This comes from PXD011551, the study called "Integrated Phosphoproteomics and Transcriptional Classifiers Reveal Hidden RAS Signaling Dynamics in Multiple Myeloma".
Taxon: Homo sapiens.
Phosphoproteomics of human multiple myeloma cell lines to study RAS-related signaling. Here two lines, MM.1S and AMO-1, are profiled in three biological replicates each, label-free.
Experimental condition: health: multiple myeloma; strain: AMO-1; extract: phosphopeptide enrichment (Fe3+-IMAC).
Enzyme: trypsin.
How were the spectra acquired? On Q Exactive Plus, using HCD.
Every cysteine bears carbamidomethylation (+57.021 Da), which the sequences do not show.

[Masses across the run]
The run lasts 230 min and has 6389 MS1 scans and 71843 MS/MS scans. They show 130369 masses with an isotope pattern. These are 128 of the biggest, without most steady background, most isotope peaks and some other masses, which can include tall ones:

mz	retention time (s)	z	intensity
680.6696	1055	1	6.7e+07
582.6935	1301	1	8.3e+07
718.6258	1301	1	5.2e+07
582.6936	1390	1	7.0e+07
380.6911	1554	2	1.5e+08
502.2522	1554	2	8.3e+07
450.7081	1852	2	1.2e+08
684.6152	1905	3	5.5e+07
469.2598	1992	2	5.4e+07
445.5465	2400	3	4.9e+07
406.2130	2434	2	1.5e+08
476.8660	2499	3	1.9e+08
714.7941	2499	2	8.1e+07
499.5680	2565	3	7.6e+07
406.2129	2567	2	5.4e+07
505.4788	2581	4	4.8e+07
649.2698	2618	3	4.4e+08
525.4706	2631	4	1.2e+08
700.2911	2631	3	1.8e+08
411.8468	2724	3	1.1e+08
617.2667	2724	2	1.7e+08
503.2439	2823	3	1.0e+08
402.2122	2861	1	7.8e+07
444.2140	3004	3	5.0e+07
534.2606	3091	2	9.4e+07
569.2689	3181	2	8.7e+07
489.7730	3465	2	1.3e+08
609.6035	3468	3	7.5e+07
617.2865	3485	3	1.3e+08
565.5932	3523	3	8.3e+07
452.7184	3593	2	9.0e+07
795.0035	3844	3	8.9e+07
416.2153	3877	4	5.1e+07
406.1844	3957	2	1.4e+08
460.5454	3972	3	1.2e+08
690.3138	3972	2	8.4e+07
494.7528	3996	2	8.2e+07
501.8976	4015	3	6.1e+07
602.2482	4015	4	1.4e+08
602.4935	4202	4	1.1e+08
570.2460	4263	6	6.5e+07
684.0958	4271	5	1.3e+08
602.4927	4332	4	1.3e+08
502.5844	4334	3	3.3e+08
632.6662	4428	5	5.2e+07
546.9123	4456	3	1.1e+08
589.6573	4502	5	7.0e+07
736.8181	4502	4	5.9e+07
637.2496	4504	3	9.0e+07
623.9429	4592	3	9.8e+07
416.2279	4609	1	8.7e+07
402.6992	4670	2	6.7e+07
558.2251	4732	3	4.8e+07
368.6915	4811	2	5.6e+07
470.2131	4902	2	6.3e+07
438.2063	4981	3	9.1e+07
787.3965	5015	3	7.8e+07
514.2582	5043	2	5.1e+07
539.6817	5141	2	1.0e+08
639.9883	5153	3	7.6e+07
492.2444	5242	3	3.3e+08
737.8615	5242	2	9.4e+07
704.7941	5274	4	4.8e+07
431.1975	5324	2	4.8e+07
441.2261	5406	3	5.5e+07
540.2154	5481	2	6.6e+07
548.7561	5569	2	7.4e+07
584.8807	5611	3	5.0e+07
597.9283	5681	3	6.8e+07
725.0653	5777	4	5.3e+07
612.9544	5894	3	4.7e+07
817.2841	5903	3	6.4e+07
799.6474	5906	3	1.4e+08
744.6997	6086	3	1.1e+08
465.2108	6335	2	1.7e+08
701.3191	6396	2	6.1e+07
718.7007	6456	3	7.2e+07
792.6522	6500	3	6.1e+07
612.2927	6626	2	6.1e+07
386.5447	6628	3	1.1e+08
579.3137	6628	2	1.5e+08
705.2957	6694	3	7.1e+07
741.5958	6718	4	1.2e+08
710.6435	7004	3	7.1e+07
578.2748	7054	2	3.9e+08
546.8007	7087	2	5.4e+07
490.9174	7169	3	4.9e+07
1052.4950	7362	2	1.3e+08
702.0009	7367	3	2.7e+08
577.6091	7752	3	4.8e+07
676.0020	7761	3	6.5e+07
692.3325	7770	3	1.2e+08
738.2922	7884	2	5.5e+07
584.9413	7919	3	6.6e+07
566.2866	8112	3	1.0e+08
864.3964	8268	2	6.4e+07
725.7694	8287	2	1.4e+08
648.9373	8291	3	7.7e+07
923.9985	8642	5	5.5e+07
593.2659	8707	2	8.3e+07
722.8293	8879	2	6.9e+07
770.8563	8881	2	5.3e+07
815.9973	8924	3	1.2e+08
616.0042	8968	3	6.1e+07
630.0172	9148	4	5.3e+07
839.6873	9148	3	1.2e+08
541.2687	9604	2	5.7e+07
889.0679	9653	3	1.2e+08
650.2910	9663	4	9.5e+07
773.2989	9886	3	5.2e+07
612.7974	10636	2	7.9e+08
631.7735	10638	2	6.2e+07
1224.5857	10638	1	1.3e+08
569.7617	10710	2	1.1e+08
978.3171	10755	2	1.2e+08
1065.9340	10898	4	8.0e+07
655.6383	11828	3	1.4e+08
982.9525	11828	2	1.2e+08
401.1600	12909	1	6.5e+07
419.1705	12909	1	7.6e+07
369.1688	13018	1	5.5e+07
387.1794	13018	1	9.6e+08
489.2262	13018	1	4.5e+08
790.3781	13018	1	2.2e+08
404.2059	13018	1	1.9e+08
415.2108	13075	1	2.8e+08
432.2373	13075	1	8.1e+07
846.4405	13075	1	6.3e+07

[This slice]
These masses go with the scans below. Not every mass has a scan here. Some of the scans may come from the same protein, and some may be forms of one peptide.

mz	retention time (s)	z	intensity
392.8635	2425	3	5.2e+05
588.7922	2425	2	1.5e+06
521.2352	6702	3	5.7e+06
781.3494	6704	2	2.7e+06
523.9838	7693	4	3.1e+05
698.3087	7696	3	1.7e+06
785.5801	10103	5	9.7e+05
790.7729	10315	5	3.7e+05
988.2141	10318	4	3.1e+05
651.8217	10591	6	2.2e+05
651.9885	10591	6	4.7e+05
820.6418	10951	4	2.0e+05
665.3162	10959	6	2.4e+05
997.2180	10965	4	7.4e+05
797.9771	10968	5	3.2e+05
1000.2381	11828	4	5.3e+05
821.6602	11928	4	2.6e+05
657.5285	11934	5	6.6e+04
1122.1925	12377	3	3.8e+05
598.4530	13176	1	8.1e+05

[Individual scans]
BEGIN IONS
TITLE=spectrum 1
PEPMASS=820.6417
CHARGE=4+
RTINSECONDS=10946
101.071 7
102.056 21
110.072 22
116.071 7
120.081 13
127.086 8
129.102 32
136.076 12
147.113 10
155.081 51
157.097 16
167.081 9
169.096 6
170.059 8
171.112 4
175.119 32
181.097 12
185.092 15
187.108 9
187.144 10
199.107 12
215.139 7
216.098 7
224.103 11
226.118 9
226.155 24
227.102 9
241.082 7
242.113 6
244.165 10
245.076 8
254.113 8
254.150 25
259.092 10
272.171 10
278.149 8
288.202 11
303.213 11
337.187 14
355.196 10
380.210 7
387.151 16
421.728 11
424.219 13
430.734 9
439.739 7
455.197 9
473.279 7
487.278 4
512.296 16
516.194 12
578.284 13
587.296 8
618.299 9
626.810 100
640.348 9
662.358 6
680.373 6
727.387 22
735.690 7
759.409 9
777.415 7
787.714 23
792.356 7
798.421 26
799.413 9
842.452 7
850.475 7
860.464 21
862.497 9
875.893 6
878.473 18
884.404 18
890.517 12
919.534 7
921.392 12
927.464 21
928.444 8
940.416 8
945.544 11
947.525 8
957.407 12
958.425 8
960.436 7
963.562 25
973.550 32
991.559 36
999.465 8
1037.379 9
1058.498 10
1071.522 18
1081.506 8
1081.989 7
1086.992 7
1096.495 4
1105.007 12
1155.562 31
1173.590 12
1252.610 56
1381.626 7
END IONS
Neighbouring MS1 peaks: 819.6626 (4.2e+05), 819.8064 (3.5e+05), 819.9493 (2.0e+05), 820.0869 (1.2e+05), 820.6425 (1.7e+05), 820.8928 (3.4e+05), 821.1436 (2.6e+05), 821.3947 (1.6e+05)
Assignments: y1 +R 175.119 | y2 +L 288.202 | y4 +SH 512.296 | y5 +Q 640.348 | y6 +S 727.387 | y7 +A 798.421 | y8 +E 927.464 | y9 +M 1058.498 | y10 +P 1155.562 | y10++ 578.284 | y11 +P 1252.610 | y11++ 626.810 | y14++ +SDE 792.356 | y16++ +PS 884.404 | b2 +TP 199.107 | b6 680.373 | b7 +P 777.415 | b8 +T 878.473 | b8++ 439.739 | b9 +I 991.559 | y6-H2O++ 355.196 | y11-NH3++ 618.299 | y16-NH3++ 875.893 | b2-H2O 181.097 | b3-H2O 278.149 | b6-H2O 662.358 | b7-H2O 759.409 | b7-H2O++ 380.210 | b8-H2O 860.464 | b8-H2O++ 430.734 | b9-H2O 973.550 | b9-H2O++ 487.278 | a2 171.112 | a8 850.475 | a9 963.562 | internal PG-CO 127.086 | internal GV-CO 129.102 | internal PG 155.081 | internal GV 157.097 | internal PS-H2O 167.081 | internal PS 185.092 | internal TI-CO 187.144 | internal TI 215.139 | internal SQ 216.098 | internal EP 227.102 | internal DE 245.076 | internal PGV 254.150 | internal PSSD 387.151 | internal EPPM 455.197 | internal PSSDE 516.194 | imm(Q) 101.071 | imm(E) 102.056 | imm(H) 110.072
Proposed sequence: TPPRDLPTIPGVTS[Phospho]PSSDEPPMEASQSHLR (0.85) or TPPRDLPTIPGVT[Phospho]SPSSDEPPMEASQSHLR (0.10)
Source protein: Eukaryotic translation initiation factor 4E-binding protein 1 (EIF4EBP1, Q13541)

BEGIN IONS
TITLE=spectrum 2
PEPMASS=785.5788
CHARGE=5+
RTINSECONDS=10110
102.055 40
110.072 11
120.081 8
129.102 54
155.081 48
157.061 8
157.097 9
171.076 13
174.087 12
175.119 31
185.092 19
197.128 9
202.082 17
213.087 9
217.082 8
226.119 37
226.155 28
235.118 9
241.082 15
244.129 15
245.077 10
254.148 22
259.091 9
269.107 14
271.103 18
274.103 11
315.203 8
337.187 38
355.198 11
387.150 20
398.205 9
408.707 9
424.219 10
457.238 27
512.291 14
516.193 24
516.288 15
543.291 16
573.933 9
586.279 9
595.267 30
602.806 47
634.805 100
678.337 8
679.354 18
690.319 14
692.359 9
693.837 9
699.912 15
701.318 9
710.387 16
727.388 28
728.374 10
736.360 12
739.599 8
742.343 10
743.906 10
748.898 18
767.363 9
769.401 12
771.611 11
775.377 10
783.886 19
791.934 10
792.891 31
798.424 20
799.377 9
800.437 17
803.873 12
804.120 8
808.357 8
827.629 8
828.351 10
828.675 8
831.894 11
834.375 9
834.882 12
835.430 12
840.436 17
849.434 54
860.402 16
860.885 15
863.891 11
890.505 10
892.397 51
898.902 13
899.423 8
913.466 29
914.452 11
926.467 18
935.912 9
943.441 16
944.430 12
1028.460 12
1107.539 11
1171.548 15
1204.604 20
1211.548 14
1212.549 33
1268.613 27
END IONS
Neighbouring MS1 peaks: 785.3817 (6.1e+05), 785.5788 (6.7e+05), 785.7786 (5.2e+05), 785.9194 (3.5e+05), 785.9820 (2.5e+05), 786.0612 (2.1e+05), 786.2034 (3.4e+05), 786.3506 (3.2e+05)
Assignments: y1 +R 175.119 | y4 +SHL 512.291 | y6 +SQ 727.388 | y7 +A 798.424 | y10 +PM[Oxidation]E 1171.548 | y10++ 586.279 | y11 +P 1268.613 | y11++ 634.805 | y16++ 892.397 | y16+++ 595.267 | y17++ +S 935.912 | y21+++ 742.343 | b2 +NS 202.082 | b4 +PV 398.205 | b7 +TKT[Phospho] 808.357 | b12++ 693.837 | b14++ +PT 792.891 | b15++ +I 849.434 | b17++ +PG 926.467 | y11-CH4SO 1204.604 | y11-CH4SO++ 602.806 | y12-H2O++ 690.319 | y16-CH4SO++ 860.402 | y23-NH3++ 1211.548 | b7-H3PO4 710.387 | b14-H3PO4++ 743.906 | b14-H2O++ 783.886 | b15-H3PO4++ 800.437 | b15-H2O++ 840.436 | a2 174.087 | internal PGV 254.148 | internal PGVT 355.198 | internal PSSD 387.150 | internal PSSDE 516.193 | imm(E) 102.055 | imm(H) 110.072
Proposed sequence: NSPVTKT[Phospho]PPRDLPTIPGVTSPSSDEPPM[Oxidation]EASQSHLR at M+2 (0.50) or NSPVT[Phospho]KTPPRDLPTIPGVTSPSSDEPPM[Oxidation]EASQSHLR at M+2 (0.30) or NS[Phospho]PVTKTPPRDLPTIPGVTSPSSDEPPM[Oxidation]EASQSHLR at M+2 (0.05)
Source protein: Eukaryotic translation initiation factor 4E-binding protein 1 (EIF4EBP1, Q13541)

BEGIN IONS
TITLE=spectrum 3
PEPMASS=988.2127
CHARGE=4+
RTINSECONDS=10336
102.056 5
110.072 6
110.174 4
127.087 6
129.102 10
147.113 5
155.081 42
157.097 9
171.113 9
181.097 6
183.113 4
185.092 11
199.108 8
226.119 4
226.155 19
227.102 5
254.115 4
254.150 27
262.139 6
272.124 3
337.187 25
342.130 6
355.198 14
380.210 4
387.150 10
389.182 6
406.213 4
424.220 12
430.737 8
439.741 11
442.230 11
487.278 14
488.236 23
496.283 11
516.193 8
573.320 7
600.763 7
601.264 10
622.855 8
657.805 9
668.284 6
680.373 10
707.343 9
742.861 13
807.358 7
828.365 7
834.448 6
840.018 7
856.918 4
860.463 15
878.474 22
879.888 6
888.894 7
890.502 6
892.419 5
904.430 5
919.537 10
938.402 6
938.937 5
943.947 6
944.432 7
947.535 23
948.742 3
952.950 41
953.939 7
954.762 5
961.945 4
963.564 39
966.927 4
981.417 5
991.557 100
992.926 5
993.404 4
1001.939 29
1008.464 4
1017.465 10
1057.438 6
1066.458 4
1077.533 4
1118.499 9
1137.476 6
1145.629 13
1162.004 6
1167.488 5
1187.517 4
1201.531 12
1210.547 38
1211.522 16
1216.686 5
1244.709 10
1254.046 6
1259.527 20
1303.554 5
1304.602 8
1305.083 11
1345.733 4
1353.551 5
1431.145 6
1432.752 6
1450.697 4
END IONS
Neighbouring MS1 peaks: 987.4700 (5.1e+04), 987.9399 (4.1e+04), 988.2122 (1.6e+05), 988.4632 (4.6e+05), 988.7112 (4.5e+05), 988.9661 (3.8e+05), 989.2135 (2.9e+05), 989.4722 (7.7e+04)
Against scan 1, the neutral mass is about 670.28 Da heavier. Recurring here: scan 1's b2, b6, b8, b8++ and b9.
Assignments: y1 +K 147.113 | y2 +D 262.139 | y4 +PE 488.236 | y17++ 1001.939 | y17+++ 668.284 | y18++ +E 1066.458 | y20++ +SD 1167.488 | y22++ +PS 1259.527 | y22+++ 840.018 | y24++ +TS 1353.551 | y26+++ +GV 954.762 | b2 +TP 199.108 | b6 680.373 | b8 +PT 878.474 | b8++ 439.741 | b9 +I 991.557 | b9++ 496.283 | b11 +PG 1145.629 | b11++ 573.320 | b12 +V 1244.709 | b12++ 622.855 | b13 +T 1345.733 | y1-H2O 129.102 | y9-H3PO4 1077.533 | y13-H3PO4 1450.697 | y16-H3PO4++ 904.430 | y17-H3PO4++ 952.950 | y17-H2O++ 992.926 | y18-H3PO4++ 1017.465 | y18-H2O++ 1057.438 | y20-H3PO4++ 1118.499 | y21-H3PO4++ 1162.004 | y22-H3PO4++ 1210.547 | y23-H3PO4++ 1254.046 | y24-H3PO4++ 1304.602 | y27-H3PO4++ 1431.145 | b2-H2O 181.097 | b7-H2O++ 380.210 | b8-H2O 860.463 | b8-H2O++ 430.737 | b9-H2O++ 487.278 | a2 171.113 | a9 963.564 | internal PG-CO 127.087 | internal PG 155.081 | internal GV 157.097 | internal SP 185.092 | internal EP 227.102 | internal SPS-H2O 254.115 | internal PGV 254.150 | internal SPS 272.124 | internal DEP 342.130 | internal PGVT 355.198 | internal PSSD 387.150 | internal PGVTS 442.230 | internal PSSDE 516.193 | imm(E) 102.056 | imm(H) 110.072
Proposed sequence: TPPRDLPTIPGVTSPSSDEPPMEASQSHLRNS[Phospho]PEDK (0.85) or TPPRDLPTIPGVTSPSSDEPPMEASQS[Phospho]HLRNSPEDK (0.05) or TPPRDLPTIPGVTSPSSDEPPMEAS[Phospho]QSHLRNSPEDK (0.05)
Source protein: Eukaryotic translation initiation factor 4E-binding protein 1 (EIF4EBP1, Q13541)

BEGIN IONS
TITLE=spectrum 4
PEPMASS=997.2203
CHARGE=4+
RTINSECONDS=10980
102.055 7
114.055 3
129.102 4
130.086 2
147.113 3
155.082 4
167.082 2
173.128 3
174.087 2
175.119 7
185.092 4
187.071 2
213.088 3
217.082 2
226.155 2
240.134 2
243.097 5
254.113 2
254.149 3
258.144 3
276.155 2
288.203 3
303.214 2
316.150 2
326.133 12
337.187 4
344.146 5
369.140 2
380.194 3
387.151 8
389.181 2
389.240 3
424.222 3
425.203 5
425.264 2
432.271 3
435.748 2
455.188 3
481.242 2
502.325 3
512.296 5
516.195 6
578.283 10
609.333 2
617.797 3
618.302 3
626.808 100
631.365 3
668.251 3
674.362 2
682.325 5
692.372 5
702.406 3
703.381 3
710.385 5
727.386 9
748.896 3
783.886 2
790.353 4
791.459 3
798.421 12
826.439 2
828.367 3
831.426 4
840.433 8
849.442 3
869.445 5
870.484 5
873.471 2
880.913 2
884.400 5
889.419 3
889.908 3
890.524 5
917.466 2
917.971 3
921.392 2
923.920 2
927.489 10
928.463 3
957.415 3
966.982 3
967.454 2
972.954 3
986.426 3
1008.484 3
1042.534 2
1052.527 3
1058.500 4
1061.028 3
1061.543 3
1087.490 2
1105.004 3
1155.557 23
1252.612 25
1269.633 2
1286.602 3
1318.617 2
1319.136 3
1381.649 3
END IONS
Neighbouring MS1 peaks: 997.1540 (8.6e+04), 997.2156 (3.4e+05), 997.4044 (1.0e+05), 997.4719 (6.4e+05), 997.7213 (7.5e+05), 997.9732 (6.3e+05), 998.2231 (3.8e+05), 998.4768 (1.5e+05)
Against scan 1, this peptide measures about 706.31 Da heavier. Shared peaks include scan 1's y6, y7, y9, y10, y10++, y11, y11++ and y16++.
Assignments: y1 +R 175.119 | y2 +L 288.203 | y3 +H 425.264 | y4 +S 512.296 | y6 +SQ 727.386 | y7 +A 798.421 | y9 +ME 1058.500 | y10 +P 1155.557 | y10++ 578.283 | y11 +P 1252.612 | y11++ 626.808 | y12 +E 1381.649 | y16++ 884.400 | y21++ 1105.004 | b11+++ 425.203 | b15++ 889.419 | y11-H2O++ 617.797 | y11-NH3++ 618.302 | y12-H2O++ 682.325 | b4-H3PO4 380.194 | b5-H3PO4 481.242 | b6-H3PO4 609.333 | b7-H3PO4 710.385 | b7-H2O 790.353 | b14-H3PO4++ 783.886 | b15-H3PO4++ 840.433 | b15-NH3++ 880.913 | b17-H3PO4++ 917.466 | internal PG 155.082 | internal SP-H2O 167.082 | internal SP 185.092 | internal GVT-H2O 240.134 | internal PGV 254.149 | internal GVT 258.144 | internal PSSD 387.151 | internal PSSDE 516.195 | imm(E) 102.055 | b17-H3PO4++ isotope 917.971
Proposed sequence: NS[Phospho]PVTKTPPRDLPT[Phospho]IPGVTSPSSDEPPMEASQSHLR (0.55) or NS[Phospho]PVTKT[Phospho]PPRDLPTIPGVTSPSSDEPPMEASQSHLR (0.35)
Source protein: Eukaryotic translation initiation factor 4E-binding protein 1 (EIF4EBP1, Q13541)

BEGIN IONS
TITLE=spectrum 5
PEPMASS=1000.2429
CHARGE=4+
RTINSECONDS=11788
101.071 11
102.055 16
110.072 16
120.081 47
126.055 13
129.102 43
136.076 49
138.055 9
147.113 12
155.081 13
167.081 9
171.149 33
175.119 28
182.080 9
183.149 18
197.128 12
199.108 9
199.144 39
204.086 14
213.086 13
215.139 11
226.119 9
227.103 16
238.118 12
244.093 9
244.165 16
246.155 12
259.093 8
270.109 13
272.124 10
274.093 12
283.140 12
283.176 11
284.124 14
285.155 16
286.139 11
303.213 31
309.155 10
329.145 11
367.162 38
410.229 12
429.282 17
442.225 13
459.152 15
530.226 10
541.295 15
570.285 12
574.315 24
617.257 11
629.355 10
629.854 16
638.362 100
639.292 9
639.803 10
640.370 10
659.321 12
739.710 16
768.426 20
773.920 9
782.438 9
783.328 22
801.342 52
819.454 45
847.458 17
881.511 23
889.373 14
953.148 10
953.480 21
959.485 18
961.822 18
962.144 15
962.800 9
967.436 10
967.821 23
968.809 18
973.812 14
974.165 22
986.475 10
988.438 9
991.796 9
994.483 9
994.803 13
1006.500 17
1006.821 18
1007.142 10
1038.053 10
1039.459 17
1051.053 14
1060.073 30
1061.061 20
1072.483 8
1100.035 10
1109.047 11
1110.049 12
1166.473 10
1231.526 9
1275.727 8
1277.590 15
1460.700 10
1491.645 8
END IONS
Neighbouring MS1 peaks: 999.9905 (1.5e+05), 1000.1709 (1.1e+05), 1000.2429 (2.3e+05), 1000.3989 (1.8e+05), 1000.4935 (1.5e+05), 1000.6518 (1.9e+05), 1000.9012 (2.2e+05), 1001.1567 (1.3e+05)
Assignments: y1 +K 147.113 | y2 +R 303.213 | y11 1275.727 | y11++ 638.362 | y20++ 1109.047 | y20+++ 739.710 | b2 +VV 199.144 | b6 541.295 | b7 +V 640.370 | b8 +Q 768.426 | b9 +L 881.511 | y1-H2O 129.102 | y11-H2O++ 629.355 | y11-NH3++ 629.854 | y14-H3PO4++ 773.920 | y15-H3PO4++ 847.458 | y20-H3PO4++ 1060.073 | y20-H2O++ 1100.035 | y27-H3PO4++ 1460.700 | a2 171.149 | internal PGD 270.109 | internal DGV 272.124 | internal GVQ 285.155 | internal LGD 286.139 | internal GDGV 329.145 | internal PPGD 367.162 | internal PPGDY 530.226 | internal PPGDYS 617.257 | imm(Q) 101.071 | imm(F) 120.081 | imm(Y) 136.076
Proposed sequence: VVLGDGVQLPPGDYSTT[Phospho]PGGTLFS[Phospho]TTPGGTRIIYDRK at M+2 (0.20) or VVLGDGVQLPPGDYSTT[Phospho]PGGTLFSTT[Phospho]PGGTRIIYDRK at M+2 (0.15) or VVLGDGVQLPPGDYS[Phospho]TTPGGTLFS[Phospho]TTPGGTRIIYDRK at M+2 (0.10) or VVLGDGVQLPPGDYS[Phospho]TTPGGTLFSTT[Phospho]PGGTRIIYDRK at M+2 (0.10) or other (0.45)
Source protein: Eukaryotic translation initiation factor 4E-binding protein 1 (EIF4EBP1, Q13541), if the peptide is right

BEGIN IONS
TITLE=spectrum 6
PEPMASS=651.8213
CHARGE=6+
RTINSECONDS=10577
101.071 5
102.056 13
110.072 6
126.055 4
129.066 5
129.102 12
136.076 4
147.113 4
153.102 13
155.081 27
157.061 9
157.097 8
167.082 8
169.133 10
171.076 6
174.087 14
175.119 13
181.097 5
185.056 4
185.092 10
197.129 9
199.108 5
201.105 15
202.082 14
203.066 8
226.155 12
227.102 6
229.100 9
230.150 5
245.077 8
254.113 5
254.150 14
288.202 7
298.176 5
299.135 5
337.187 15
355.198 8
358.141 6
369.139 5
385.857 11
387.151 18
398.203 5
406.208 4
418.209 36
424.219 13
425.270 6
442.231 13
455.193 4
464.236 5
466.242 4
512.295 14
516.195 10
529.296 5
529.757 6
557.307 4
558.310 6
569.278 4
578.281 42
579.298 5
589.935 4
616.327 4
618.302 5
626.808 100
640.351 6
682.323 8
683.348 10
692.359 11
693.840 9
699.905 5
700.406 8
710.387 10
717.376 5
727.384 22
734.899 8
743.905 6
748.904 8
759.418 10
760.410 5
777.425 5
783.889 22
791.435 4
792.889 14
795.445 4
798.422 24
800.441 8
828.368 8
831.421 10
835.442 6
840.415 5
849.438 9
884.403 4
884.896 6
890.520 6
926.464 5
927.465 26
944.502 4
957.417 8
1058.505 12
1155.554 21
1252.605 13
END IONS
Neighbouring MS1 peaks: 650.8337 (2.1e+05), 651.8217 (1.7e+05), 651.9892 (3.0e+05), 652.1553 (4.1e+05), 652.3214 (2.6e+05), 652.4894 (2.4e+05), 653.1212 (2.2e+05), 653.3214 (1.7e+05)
Against scan 1, this peptide measures about 626.35 Da heavier. Recurring here: scan 1's y7, y8, y9, y10, y10++, y11, y11++ and y16++.
Assignments: y1 +R 175.119 | y2 +L 288.202 | y4 +SH 512.295 | y5 +Q 640.351 | y6 +S 727.384 | y7 +A 798.422 | y8 +E 927.465 | y8++ 464.236 | y9 +M 1058.505 | y9++ 529.757 | y10 +P 1155.554 | y10++ 578.281 | y10+++ 385.857 | y11 +P 1252.605 | y11++ 626.808 | y11+++ 418.209 | y16++ 884.403 | y16+++ 589.935 | b2 +NS 202.082 | b3 +P 299.135 | b4 +V 398.203 | b12++ 693.840 | b14++ +PT 792.889 | b15++ +I 849.438 | b17++ +PG 926.464 | y10-H2O++ 569.278 | y11-NH3++ 618.302 | y12-H2O++ 682.323 | b2-NH3 185.056 | b7-H3PO4 710.387 | b14-H3PO4++ 743.905 | b14-H2O++ 783.889 | b15-H3PO4++ 800.441 | a2 174.087 | internal GV-CO 129.102 | internal PG 155.081 | internal GV 157.097 | internal SP-H2O 167.082 | internal PV-CO 169.133 | internal PT-H2O 181.097 | internal SP 185.092 | internal PV 197.129 | internal PT 199.108 | internal PM-CO 201.105 | internal SD 203.066 | internal EP 227.102 | internal PM 229.100 | internal TK 230.150 | internal DE 245.077 | internal PGV 254.150 | internal PVT 298.176 | internal PGVT 355.198 | internal PME 358.141 | internal PSSD 387.151 | internal PGVTS 442.231 | internal EPPM 455.193 | internal PPRD 466.242 | internal PSSDE 516.195 | imm(Q) 101.071 | imm(E) 102.056 | imm(H) 110.072
Proposed sequence: NSPVTKT[Phospho]PPRDLPTIPGVTSPSSDEPPMEASQSHLR (0.80) or NSPVT[Phospho]KTPPRDLPTIPGVTSPSSDEPPMEASQSHLR (0.15)
Source protein: Eukaryotic translation initiation factor 4E-binding protein 1 (EIF4EBP1, Q13541)

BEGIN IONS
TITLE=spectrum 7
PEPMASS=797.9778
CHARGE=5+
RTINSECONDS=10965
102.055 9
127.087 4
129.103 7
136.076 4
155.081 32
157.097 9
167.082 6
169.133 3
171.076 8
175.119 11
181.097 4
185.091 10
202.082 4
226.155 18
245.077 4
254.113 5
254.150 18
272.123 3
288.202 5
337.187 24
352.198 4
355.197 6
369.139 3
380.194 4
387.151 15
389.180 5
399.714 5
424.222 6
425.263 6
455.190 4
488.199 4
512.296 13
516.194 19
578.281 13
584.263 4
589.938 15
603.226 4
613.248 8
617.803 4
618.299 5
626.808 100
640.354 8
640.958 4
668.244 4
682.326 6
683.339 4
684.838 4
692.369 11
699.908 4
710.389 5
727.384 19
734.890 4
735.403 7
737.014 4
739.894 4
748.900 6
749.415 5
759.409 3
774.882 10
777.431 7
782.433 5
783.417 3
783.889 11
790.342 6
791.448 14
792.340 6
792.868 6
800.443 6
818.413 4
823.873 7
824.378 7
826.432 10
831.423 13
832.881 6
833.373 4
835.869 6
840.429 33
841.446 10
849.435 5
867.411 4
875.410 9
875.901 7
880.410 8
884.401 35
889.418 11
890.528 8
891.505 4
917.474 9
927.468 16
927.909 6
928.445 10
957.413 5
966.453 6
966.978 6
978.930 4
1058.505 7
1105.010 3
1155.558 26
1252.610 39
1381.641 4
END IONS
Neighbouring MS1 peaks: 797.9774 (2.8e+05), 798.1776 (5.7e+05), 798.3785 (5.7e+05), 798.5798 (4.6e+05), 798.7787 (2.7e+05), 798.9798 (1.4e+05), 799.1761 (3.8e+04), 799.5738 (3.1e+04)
Against scan 1, the neutral mass is about 706.31 Da heavier. The peaks in common include that scan's y6, y8, y9, y10, y10++, y11, y11++ and y16++.
Assignments: y1 +R 175.119 | y2 +L 288.202 | y3 +H 425.263 | y4 +S 512.296 | y5 +Q 640.354 | y6 +S 727.384 | y7++ +A 399.714 | y8 +E 927.468 | y9 +M 1058.505 | y10 +P 1155.558 | y10++ 578.281 | y11 +P 1252.610 | y11++ 626.808 | y12 +E 1381.641 | y15++ +SSD 835.869 | y16++ +P 884.401 | y16+++ 589.938 | y17++ +S 927.909 | y21++ 1105.010 | y21+++ 737.014 | b14++ 832.881 | b15++ +I 889.418 | b17++ +PG 966.453 | y11-H2O++ 617.803 | y11-NH3++ 618.299 | y12-H2O++ 682.326 | b4-H3PO4 380.194 | b7-H3PO4 790.342 | b12-H3PO4++ 684.838 | b14-H3PO4++ 783.889 | b14-H2O++ 823.873 | b15-H3PO4++ 840.429 | b15-H2O++ 880.410 | b17-H3PO4++ 917.474 | internal PG-CO 127.087 | internal GV-CO 129.103 | internal PG 155.081 | internal GV 157.097 | internal SP-H2O 167.082 | internal SP 185.091 | internal DE 245.077 | internal SPS-H2O 254.113 | internal PGV 254.150 | internal SPS 272.123 | internal PGVT 355.197 | internal PSSD 387.151 | internal PSSDE 516.194 | internal PSSDEP 613.248 | imm(E) 102.055 | b14-H2O++ isotope 824.378
Proposed sequence: NS[Phospho]PVTKT[Phospho]PPRDLPTIPGVTSPSSDEPPMEASQSHLR (0.65) or NS[Phospho]PVT[Phospho]KTPPRDLPTIPGVTSPSSDEPPMEASQSHLR (0.15) or NSPVT[Phospho]KT[Phospho]PPRDLPTIPGVTSPSSDEPPMEASQSHLR (0.15)
Source protein: Eukaryotic translation initiation factor 4E-binding protein 1 (EIF4EBP1, Q13541)

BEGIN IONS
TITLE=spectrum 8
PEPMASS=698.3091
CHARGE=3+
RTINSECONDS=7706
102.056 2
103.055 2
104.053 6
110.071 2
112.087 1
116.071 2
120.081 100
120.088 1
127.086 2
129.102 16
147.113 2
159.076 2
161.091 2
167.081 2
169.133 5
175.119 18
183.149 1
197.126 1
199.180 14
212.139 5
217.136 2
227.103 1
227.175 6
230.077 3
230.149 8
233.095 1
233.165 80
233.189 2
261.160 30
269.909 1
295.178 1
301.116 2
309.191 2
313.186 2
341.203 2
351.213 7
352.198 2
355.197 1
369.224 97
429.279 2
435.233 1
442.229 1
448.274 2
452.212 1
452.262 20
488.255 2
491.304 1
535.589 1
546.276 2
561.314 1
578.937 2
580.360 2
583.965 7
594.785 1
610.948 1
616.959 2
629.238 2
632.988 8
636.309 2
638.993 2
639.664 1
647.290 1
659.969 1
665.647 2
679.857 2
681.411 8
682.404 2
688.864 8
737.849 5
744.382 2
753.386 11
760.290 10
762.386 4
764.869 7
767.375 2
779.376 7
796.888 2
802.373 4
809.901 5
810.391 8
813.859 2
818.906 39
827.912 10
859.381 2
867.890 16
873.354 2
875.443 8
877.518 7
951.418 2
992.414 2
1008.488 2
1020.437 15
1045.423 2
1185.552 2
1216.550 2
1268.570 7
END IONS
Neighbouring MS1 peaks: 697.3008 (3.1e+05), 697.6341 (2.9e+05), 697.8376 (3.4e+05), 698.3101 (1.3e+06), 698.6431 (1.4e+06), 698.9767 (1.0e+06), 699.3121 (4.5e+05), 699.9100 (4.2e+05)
Assignments: y1 +R 175.119 | y3 +PP 369.224 | y6 +TKT[Phospho] 779.376 | y8++ +PV 488.255 | b2 +FL 261.160 | b7 951.418 | y3-H2O 351.213 | y3-NH3 352.198 | y4-H3PO4 452.262 | y5-H3PO4 580.360 | y6-H3PO4++ 341.203 | y8-H3PO4 877.518 | y12-H3PO4++ 737.849 | y13-H3PO4++ 802.373 | y14-H3PO4++ 867.890 | b8-H3PO4 1020.437 | b10-H3PO4 1216.550 | b13-H3PO4++ 813.859 | a2 233.165 | p-H3PO4+++ 665.647 | internal PV-CO 169.133 | internal PV 197.126 | internal TK-H2O 212.139 | internal TK 230.149 | imm(E) 102.056 | imm(M) 104.053 | imm(R-NH3) 112.087 | imm(F) 120.081
Proposed sequence: FLMECRNS[Phospho]PVTKT[Phospho]PPR (0.98)
Source protein: Eukaryotic translation initiation factor 4E-binding protein 1 (EIF4EBP1, Q13541)

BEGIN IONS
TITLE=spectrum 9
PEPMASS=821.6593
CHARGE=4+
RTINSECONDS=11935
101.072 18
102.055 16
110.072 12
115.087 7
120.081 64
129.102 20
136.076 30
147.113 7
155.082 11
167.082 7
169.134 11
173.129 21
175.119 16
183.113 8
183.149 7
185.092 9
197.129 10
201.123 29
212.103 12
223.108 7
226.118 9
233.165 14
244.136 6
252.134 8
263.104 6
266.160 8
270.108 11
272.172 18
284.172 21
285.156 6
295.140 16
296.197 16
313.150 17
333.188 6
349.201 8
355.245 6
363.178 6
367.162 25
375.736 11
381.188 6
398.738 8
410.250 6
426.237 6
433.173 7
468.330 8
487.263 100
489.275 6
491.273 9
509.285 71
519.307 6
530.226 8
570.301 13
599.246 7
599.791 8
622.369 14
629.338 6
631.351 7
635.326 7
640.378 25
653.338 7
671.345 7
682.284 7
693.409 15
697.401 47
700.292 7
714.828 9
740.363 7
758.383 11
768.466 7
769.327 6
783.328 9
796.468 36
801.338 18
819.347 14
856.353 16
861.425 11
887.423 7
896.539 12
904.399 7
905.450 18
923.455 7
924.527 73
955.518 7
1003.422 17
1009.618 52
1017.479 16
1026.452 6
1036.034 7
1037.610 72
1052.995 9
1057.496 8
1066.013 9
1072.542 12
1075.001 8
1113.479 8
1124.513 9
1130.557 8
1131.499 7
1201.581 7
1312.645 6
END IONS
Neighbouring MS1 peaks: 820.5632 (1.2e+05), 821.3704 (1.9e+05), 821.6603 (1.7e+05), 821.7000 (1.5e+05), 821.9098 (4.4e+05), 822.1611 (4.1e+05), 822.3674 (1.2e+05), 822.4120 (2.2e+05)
Assignments: y1 +R 175.119 | y3 +GT 333.188 | y5 +PG 487.263 | y5++ 244.136 | y7 +TT[Phospho] 769.327 | y8 +S 856.353 | y9 +F 1003.422 | y14++ 714.828 | b3 +RVV 355.245 | b4 +L 468.330 | b6 +GD 640.378 | b7 +G 697.401 | b7++ 349.201 | b8 +V 796.468 | b8++ 398.738 | b9 +Q 924.527 | b10 +L 1037.610 | b10++ 519.307 | y6-H3PO4 570.301 | y7-H3PO4 671.345 | y8-H3PO4 758.383 | y9-H3PO4 905.450 | y22-H3PO4++ 1075.001 | b2-NH3++ 120.081 | b6-H2O 622.369 | a10 1009.618 | internal PG 155.082 | internal PGG 212.103 | internal PPG 252.134 | internal PGD 270.108 | internal GVQ 285.156 | internal TPGG 313.150 | internal PPGD 367.162 | internal PGGTL 426.237 | internal PGDY 433.173 | internal PPGDY 530.226 | imm(Q) 101.072 | imm(Y) 136.076
Proposed sequence: RVVLGDGVQLPPGDYSTTPGGTLFSTT[Phospho]PGGTR (0.85) or other (0.15)
Source protein: Eukaryotic translation initiation factor 4E-binding protein 1 (EIF4EBP1, Q13541)

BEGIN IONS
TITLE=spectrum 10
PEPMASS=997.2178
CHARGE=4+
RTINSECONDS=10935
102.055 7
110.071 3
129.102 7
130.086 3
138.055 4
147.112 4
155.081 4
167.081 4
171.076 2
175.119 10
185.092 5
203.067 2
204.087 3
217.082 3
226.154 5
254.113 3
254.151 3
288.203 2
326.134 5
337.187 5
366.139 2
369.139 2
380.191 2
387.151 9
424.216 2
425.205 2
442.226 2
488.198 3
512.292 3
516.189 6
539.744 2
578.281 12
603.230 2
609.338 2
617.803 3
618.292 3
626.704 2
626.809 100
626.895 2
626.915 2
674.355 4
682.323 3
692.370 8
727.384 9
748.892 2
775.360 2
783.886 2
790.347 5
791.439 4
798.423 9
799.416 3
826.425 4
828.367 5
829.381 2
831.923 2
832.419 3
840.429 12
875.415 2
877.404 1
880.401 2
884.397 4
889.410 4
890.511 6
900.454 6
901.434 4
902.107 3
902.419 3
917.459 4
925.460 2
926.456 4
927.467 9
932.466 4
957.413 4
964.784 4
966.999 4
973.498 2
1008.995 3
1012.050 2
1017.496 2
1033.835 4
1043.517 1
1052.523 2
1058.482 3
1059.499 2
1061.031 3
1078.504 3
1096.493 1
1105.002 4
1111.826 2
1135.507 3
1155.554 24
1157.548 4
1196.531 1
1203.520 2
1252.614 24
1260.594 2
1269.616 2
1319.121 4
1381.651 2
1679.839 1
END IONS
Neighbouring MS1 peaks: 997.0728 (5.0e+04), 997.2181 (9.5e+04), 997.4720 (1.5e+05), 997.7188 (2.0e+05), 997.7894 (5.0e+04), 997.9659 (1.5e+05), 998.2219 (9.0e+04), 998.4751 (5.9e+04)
Against scan 1, the neutral mass is about 706.30 Da heavier. Recurring here: that scan's y6, y7, y8, y10, y10++, y11, y11++ and y16++.
Assignments: y1 +R 175.119 | y2 +L 288.203 | y4 +SH 512.292 | y6 +SQ 727.384 | y7 +A 798.423 | y8 +E 927.467 | y10 +PM 1155.554 | y10++ 578.281 | y11 +P 1252.614 | y11++ 626.809 | y12 +E 1381.651 | y16++ 884.397 | y21++ 1105.002 | y24++ +PTI 1260.594 | b15++ 889.410 | y11-H2O++ 617.803 | y11-NH3++ 618.292 | y12-H2O++ 682.323 | y21-NH3++ 1096.493 | b4-H3PO4 380.191 | b6-H3PO4 609.338 | b7-H3PO4 790.347 | b14-H3PO4++ 783.886 | b15-H3PO4 1679.839 | b15-H3PO4++ 840.429 | b15-H2O++ 880.401 | b17-H3PO4++ 917.459 | b18-H3PO4++ 966.999 | b20-H3PO4++ 1061.031 | internal PG 155.081 | internal SP-H2O 167.081 | internal SP 185.092 | internal SD 203.067 | internal PGV 254.151 | internal PSSD 387.151 | internal PGVTS 442.226 | internal PSSDE 516.189 | imm(E) 102.055 | imm(H) 110.071
Proposed sequence: NS[Phospho]PVTKT[Phospho]PPRDLPTIPGVTSPSSDEPPMEASQSHLR (0.85) or NS[Phospho]PVT[Phospho]KTPPRDLPTIPGVTSPSSDEPPMEASQSHLR (0.05)
Source protein: Eukaryotic translation initiation factor 4E-binding protein 1 (EIF4EBP1, Q13541)

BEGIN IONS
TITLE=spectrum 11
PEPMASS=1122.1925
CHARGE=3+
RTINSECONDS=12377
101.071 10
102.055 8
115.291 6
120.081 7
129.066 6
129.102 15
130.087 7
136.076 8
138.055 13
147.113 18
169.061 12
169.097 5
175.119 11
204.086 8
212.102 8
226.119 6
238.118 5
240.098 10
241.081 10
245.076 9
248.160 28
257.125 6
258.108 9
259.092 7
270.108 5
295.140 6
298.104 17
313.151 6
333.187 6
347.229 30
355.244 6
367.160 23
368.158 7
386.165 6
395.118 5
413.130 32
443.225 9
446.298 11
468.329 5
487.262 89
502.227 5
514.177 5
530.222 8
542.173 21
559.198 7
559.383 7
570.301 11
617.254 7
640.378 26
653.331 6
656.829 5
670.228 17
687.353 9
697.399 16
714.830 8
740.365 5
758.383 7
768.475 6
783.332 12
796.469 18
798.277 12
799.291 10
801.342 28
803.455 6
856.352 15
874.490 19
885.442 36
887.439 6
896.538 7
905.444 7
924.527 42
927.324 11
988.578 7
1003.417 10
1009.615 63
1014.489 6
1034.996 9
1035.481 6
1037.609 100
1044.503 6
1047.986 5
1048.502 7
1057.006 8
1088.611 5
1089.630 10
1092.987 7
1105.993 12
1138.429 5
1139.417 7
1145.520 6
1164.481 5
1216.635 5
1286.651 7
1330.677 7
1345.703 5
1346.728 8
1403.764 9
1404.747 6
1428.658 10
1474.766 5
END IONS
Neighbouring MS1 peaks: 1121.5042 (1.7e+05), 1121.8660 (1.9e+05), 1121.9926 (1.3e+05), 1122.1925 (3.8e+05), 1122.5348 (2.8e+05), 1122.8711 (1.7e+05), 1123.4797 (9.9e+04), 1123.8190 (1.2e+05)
Assignments: y1 +R 175.119 | y3 +GT 333.187 | y5 +PG 487.262 | y8 +STT[Phospho] 856.352 | y9 +F 1003.417 | y14 1428.658 | y14++ 714.830 | b3 +RVV 355.244 | b4 +L 468.329 | b6 +GD 640.378 | b7 +G 697.399 | b8 +V 796.469 | b9 +Q 924.527 | b10 +L 1037.609 | b14 1403.764 | y6-H3PO4 570.301 | y8-H3PO4 758.383 | y9-H3PO4 905.444 | y14-H3PO4 1330.677 | a8 768.475 | a10 1009.615 | internal PGG 212.102 | internal PGD 270.108 | internal PGGT 313.151 | internal PPGD 367.160 | internal PPGDY 530.222 | internal PPGDYS 617.254 | imm(Q) 101.071 | imm(F) 120.081 | imm(Y) 136.076
Proposed sequence: RVVLGDGVQLPPGDYSTT[Phospho]PGGTLFSTT[Phospho]PGGTR at M+1 (0.40) or RVVLGDGVQLPPGDYS[Phospho]TTPGGTLFSTT[Phospho]PGGTR at M+1 (0.25) or RVVLGDGVQLPPGDY[Phospho]STTPGGTLFSTT[Phospho]PGGTR at M+1 (0.10) or RVVLGDGVQLPPGDYST[Phospho]TPGGTLFSTT[Phospho]PGGTR at M+1 (0.05) or other (0.20)
Source protein: Eukaryotic translation initiation factor 4E-binding protein 1 (EIF4EBP1, Q13541), if the peptide is right

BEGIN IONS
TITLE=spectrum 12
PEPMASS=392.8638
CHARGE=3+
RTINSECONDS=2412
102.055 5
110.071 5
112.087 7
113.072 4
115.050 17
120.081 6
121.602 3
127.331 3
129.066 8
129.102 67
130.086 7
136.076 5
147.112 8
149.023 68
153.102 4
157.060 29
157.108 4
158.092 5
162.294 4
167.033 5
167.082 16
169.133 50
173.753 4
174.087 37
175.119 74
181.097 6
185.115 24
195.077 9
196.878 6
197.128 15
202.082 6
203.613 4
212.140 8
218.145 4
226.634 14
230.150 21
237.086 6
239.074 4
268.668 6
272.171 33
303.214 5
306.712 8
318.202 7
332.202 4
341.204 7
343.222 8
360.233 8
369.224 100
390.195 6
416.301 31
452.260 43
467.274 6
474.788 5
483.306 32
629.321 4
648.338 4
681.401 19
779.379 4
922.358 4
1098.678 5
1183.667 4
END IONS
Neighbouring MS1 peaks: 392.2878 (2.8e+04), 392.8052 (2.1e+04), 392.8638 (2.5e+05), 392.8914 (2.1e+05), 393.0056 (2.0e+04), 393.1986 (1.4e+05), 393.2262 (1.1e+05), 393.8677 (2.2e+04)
Compared with scan 8, this peptide measures about 916.34 Da lighter. Shared peaks include that scan's y1, y3 and y6.
Assignments: y1 +R 175.119 | y2 +P 272.171 | y3 +P 369.224 | y3++ 185.115 | y6 +TKT[Phospho] 779.379 | y6++ 390.195 | b2 +NS 202.082 | y1-H2O 157.108 | y1-NH3 158.092 | y4-H3PO4 452.260 | y4-H3PO4++ 226.634 | y6-H3PO4 681.401 | y6-H3PO4++ 341.204 | a2 174.087 | internal PV-CO 169.133 | internal PV 197.128 | internal TK-H2O 212.140 | internal TK 230.150 | imm(R-NH3) 112.087
Proposed sequence: NSPVTKT[Phospho]PPR (0.99)
Source protein: Eukaryotic translation initiation factor 4E-binding protein 1 (EIF4EBP1, Q13541)

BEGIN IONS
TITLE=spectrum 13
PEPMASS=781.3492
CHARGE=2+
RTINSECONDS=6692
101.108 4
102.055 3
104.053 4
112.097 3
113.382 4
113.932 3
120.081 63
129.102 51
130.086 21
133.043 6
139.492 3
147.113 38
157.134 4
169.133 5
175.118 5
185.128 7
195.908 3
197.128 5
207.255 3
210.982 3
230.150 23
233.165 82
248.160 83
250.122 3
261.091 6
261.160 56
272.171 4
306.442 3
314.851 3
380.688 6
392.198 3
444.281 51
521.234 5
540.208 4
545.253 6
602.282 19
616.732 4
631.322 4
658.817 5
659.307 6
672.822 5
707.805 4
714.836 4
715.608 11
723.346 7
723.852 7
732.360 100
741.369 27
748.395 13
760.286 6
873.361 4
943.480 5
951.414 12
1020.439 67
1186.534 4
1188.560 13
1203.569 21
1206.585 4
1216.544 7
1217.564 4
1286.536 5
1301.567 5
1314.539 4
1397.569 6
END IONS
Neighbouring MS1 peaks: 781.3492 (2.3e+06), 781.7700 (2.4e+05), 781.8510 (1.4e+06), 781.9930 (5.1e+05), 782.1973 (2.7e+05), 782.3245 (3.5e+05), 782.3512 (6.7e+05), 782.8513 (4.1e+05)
Relative to scan 8, the neutral mass is about 531.22 Da lighter. The peaks in common include scan 8's b2 and b7. Moved by the same mass: scan 8's y6 to 248.160 (y2 here).
Assignments: y1 +K 147.113 | y2 +T 248.160 | y4 +PV 444.281 | y11++ 707.805 | b2 +FL 261.160 | b3 +M 392.198 | b7 951.414 | b10 +S[Phospho]PV 1314.539 | y1-H2O 129.102 | y1-NH3 130.086 | y2-H2O 230.150 | y8-H3PO4 943.480 | y10-H3PO4 1203.569 | y10-H3PO4++ 602.282 | y11-H3PO4++ 658.817 | b8-H3PO4 1020.439 | b10-H3PO4 1216.544 | b11-H2O 1397.569 | b11-H3PO4++ 659.307 | a2 233.165 | a10 1286.536 | p-H3PO4++ 732.360 | internal PV-CO 169.133 | internal PV 197.128 | internal ME 261.091 | imm(K) 101.108 | imm(E) 102.055 | imm(M) 104.053 | imm(F) 120.081 | imm(C(cam)) 133.043
Proposed sequence: FLMECRNS[Phospho]PVTK (0.98)
Source protein: Eukaryotic translation initiation factor 4E-binding protein 1 (EIF4EBP1, Q13541)

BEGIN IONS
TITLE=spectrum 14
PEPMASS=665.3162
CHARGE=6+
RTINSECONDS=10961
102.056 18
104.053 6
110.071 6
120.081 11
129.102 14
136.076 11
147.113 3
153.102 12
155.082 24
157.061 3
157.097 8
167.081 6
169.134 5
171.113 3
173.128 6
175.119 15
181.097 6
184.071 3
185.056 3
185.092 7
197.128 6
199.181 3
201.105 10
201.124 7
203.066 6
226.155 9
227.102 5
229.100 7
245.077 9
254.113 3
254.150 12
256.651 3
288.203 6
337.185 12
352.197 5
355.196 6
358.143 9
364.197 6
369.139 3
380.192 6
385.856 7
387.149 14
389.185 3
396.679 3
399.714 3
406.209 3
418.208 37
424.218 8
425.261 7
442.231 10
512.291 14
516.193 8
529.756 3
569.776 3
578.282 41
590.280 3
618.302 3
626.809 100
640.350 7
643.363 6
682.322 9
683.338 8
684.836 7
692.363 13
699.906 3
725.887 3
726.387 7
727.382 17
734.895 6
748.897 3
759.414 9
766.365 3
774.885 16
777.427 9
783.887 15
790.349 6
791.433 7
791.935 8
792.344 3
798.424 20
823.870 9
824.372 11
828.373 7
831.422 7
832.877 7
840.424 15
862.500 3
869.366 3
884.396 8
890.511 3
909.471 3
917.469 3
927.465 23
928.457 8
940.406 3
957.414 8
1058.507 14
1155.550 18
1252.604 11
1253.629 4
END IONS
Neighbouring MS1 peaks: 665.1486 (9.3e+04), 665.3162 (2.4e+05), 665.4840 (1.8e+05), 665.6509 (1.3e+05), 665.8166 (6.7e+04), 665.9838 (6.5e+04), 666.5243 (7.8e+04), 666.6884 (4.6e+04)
Assignments: y1 +R 175.119 | y2 +L 288.203 | y3 +H 425.261 | y4 +S 512.291 | y4++ 256.651 | y5 +Q 640.350 | y6 +S 727.382 | y6++ 364.197 | y7 +A 798.424 | y7++ 399.714 | y8 +E 927.465 | y9 +M 1058.507 | y9++ 529.756 | y10 +P 1155.550 | y10++ 578.282 | y10+++ 385.856 | y11 +P 1252.604 | y11++ 626.809 | y11+++ 418.208 | y16++ 884.396 | b14++ 832.877 | y6-H2O++ 355.196 | y10-NH3++ 569.776 | y11-NH3++ 618.302 | y12-H2O++ 682.322 | b2-H3PO4 184.071 | b4-H3PO4 380.192 | b7-H3PO4 790.349 | b12-H3PO4++ 684.836 | b14-H3PO4++ 783.887 | b14-H2O++ 823.870 | b14-NH3++ 824.372 | b15-H3PO4++ 840.424 | b17-H3PO4++ 917.469 | internal GV-CO 129.102 | internal PG 155.082 | internal GV 157.097 | internal SP-H2O 167.081 | internal PV-CO 169.134 | internal VT-CO 173.128 | internal SD-H2O 185.056 | internal SP 185.092 | internal PV 197.128 | internal PM-CO 201.105 | internal VT 201.124 | internal SD 203.066 | internal EP 227.102 | internal PM 229.100 | internal DE 245.077 | internal PGV 254.150 | internal PME 358.143 | internal PSSD 387.149 | internal PGVTS 442.231 | internal PSSDE 516.193 | imm(E) 102.056 | imm(M) 104.053 | imm(H) 110.071
Proposed sequence: NS[Phospho]PVTKT[Phospho]PPRDLPTIPGVTSPSSDEPPMEASQSHLR at M+1 (0.75) or NS[Phospho]PVT[Phospho]KTPPRDLPTIPGVTSPSSDEPPMEASQSHLR at M+1 (0.15)
Source protein: Eukaryotic translation initiation factor 4E-binding protein 1 (EIF4EBP1, Q13541)

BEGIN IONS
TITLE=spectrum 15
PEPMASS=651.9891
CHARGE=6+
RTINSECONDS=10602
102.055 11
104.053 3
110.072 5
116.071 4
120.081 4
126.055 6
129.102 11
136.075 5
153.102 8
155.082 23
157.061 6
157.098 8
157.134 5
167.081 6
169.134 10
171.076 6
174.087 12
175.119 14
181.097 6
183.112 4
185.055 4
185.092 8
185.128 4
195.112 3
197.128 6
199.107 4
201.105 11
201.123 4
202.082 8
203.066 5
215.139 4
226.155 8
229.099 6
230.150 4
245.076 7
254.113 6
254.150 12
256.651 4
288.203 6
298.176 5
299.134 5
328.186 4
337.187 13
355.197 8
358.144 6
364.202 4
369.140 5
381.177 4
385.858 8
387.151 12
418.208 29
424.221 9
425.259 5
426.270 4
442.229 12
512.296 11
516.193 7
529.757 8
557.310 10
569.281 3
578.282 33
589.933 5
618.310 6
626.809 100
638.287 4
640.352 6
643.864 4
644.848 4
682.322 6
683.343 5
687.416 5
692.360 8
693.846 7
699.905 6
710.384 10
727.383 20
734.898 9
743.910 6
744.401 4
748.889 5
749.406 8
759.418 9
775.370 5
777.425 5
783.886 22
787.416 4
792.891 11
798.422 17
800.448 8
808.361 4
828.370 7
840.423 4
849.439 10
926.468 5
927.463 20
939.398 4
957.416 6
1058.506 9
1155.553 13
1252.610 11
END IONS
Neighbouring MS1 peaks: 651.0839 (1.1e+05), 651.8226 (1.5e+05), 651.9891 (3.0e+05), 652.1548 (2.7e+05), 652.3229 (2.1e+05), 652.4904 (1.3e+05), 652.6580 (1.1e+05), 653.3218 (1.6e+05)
Assignments: y1 +R 175.119 | y2 +L 288.203 | y3 +H 425.259 | y4 +S 512.296 | y4++ 256.651 | y5 +Q 640.352 | y6 +S 727.383 | y7 +A 798.422 | y8 +E 927.463 | y9 +M 1058.506 | y9++ 529.757 | y10 +P 1155.553 | y10++ 578.282 | y10+++ 385.858 | y11 +P 1252.610 | y11++ 626.809 | y11+++ 418.208 | y16+++ 589.933 | y34^6 618.310 | b2 +NS 202.082 | b3 +P 299.134 | b7 808.361 | b12++ 693.846 | b14++ +PT 792.891 | b15++ +I 849.439 | b17++ +PG 926.468 | y10-H2O++ 569.281 | y12-H2O++ 682.322 | b2-NH3 185.055 | b4-NH3 381.177 | b7-H3PO4 710.384 | b12-H3PO4++ 644.848 | b14-H3PO4++ 743.910 | b14-H2O++ 783.886 | b15-H3PO4++ 800.448 | b15-H2O++ 840.423 | a2 174.087 | internal GV-CO 129.102 | internal PG 155.082 | internal GV 157.098 | internal SP-H2O 167.081 | internal PV-CO 169.134 | internal PT-H2O 181.097 | internal VT-H2O 183.112 | internal SP 185.092 | internal PP 195.112 | internal PV 197.128 | internal PT 199.107 | internal PM-CO 201.105 | internal VT 201.123 | internal SD 203.066 | internal TI 215.139 | internal PM 229.099 | internal TK 230.150 | internal DE 245.076 | internal PGV 254.150 | internal PVT 298.176 | internal PGVT 355.197 | internal PME 358.144 | internal PSSD 387.151 | internal PVTK 426.270 | internal PGVTS 442.229 | internal PSSDE 516.193 | imm(E) 102.055 | imm(M) 104.053 | imm(H) 110.072
Proposed sequence: NSPVTKT[Phospho]PPRDLPTIPGVTSPSSDEPPMEASQSHLR at M+1 (0.70) or NSPVT[Phospho]KTPPRDLPTIPGVTSPSSDEPPMEASQSHLR at M+1 (0.25)
Source protein: Eukaryotic translation initiation factor 4E-binding protein 1 (EIF4EBP1, Q13541)

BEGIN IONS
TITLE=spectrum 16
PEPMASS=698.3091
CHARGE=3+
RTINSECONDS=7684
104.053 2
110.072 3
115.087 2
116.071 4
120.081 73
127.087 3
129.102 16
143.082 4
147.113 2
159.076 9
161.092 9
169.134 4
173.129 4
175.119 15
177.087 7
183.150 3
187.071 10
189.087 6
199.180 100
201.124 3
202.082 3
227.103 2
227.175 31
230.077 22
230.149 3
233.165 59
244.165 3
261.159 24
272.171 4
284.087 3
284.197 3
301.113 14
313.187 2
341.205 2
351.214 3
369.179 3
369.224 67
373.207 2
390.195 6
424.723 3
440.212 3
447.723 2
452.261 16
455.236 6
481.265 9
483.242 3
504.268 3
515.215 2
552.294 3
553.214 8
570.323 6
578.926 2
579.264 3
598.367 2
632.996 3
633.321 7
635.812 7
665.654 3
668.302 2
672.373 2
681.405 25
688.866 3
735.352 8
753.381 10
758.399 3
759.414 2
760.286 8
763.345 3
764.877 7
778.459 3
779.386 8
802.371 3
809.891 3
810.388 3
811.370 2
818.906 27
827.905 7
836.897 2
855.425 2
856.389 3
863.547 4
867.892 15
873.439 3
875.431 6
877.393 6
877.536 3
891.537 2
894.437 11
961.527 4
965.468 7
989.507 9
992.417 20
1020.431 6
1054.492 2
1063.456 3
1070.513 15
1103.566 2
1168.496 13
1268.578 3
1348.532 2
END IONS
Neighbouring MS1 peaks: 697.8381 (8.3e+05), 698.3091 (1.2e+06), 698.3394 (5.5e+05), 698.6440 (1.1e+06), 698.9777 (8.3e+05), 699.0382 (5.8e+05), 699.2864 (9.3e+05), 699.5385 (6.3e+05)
Same precursor as scan 8 and at about the same time. The peaks in common include scan 8's b2, y1, y3 and y6.
Assignments: y1 +R 175.119 | y2 +P 272.171 | y3 +P 369.224 | y6 +TKT[Phospho] 779.386 | y6++ 390.195 | b2 +FL 261.159 | y3-H2O 351.214 | y4-H3PO4 452.261 | y6-H3PO4 681.405 | y6-H3PO4++ 341.205 | y13-H3PO4++ 802.371 | y14-H3PO4++ 867.892 | b8-H3PO4 1020.431 | b12-H2O++ 763.345 | a2 233.165 | p-H3PO4+++ 665.654 | imm(M) 104.053 | imm(F) 120.081
Proposed sequence: FLMECRNS[Phospho]PVTKT[Phospho]PPR (0.65) or FLMECRNS[Phospho]PVT[Phospho]KTPPR (0.30)
Source protein: Eukaryotic translation initiation factor 4E-binding protein 1 (EIF4EBP1, Q13541)

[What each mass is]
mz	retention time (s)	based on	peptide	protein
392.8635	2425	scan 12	NSPVTKT[Phospho]PPR	EIF4EBP1
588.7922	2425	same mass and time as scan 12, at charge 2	NSPVTKT[Phospho]PPR	EIF4EBP1
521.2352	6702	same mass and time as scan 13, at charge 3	FLMECRNS[Phospho]PVTK	EIF4EBP1
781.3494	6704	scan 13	FLMECRNS[Phospho]PVTK	EIF4EBP1
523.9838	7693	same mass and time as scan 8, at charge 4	FLMECRNS[Phospho]PVTKT[Phospho]PPR	EIF4EBP1
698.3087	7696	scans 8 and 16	FLMECRNS[Phospho]PVTKT[Phospho]PPR	EIF4EBP1
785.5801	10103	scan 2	NSPVTKT[Phospho]PPRDLPTIPGVTSPSSDEPPM[Oxidation]EASQSHLR at M+2 (site uncertain)	EIF4EBP1
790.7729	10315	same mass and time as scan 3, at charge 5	TPPRDLPTIPGVTSPSSDEPPMEASQSHLRNS[Phospho]PEDK (site uncertain)	EIF4EBP1
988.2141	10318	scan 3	TPPRDLPTIPGVTSPSSDEPPMEASQSHLRNS[Phospho]PEDK (site uncertain)	EIF4EBP1
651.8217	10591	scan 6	NSPVTKT[Phospho]PPRDLPTIPGVTSPSSDEPPMEASQSHLR (site uncertain)	EIF4EBP1
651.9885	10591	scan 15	NSPVTKT[Phospho]PPRDLPTIPGVTSPSSDEPPMEASQSHLR at M+1 (site uncertain)	EIF4EBP1
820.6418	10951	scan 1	TPPRDLPTIPGVTS[Phospho]PSSDEPPMEASQSHLR (site uncertain)	EIF4EBP1
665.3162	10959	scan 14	NS[Phospho]PVTKT[Phospho]PPRDLPTIPGVTSPSSDEPPMEASQSHLR at M+1 (site uncertain)	EIF4EBP1
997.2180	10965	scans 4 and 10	NS[Phospho]PVTKT[Phospho]PPRDLPTIPGVTSPSSDEPPMEASQSHLR (site uncertain)	EIF4EBP1
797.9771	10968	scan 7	NS[Phospho]PVTKT[Phospho]PPRDLPTIPGVTSPSSDEPPMEASQSHLR (site uncertain)	EIF4EBP1
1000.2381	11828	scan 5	VVLGDGVQLPPGDYSTT[Phospho]PGGTLFS[Phospho]TTPGGTRIIYDRK at M+2 (only a guess)	EIF4EBP1, if the peptide is right
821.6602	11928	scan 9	RVVLGDGVQLPPGDYSTTPGGTLFSTT[Phospho]PGGTR	EIF4EBP1
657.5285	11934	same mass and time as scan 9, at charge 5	RVVLGDGVQLPPGDYSTTPGGTLFSTT[Phospho]PGGTR	EIF4EBP1
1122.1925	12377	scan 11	RVVLGDGVQLPPGDYSTT[Phospho]PGGTLFSTT[Phospho]PGGTR at M+1 (only a guess)	EIF4EBP1, if the peptide is right
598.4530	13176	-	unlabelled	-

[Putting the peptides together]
- Scans 1, 2, 3, 4, 6, 7, 8, 9, 10, 12, 13, 14, 15 and 16: 7 peptides of Eukaryotic translation initiation factor 4E-binding protein 1 (EIF4EBP1, Q13541). These scans cover residues 20-51 and 58-105 of its 118 residues. Scans 5 and 11 may belong here too.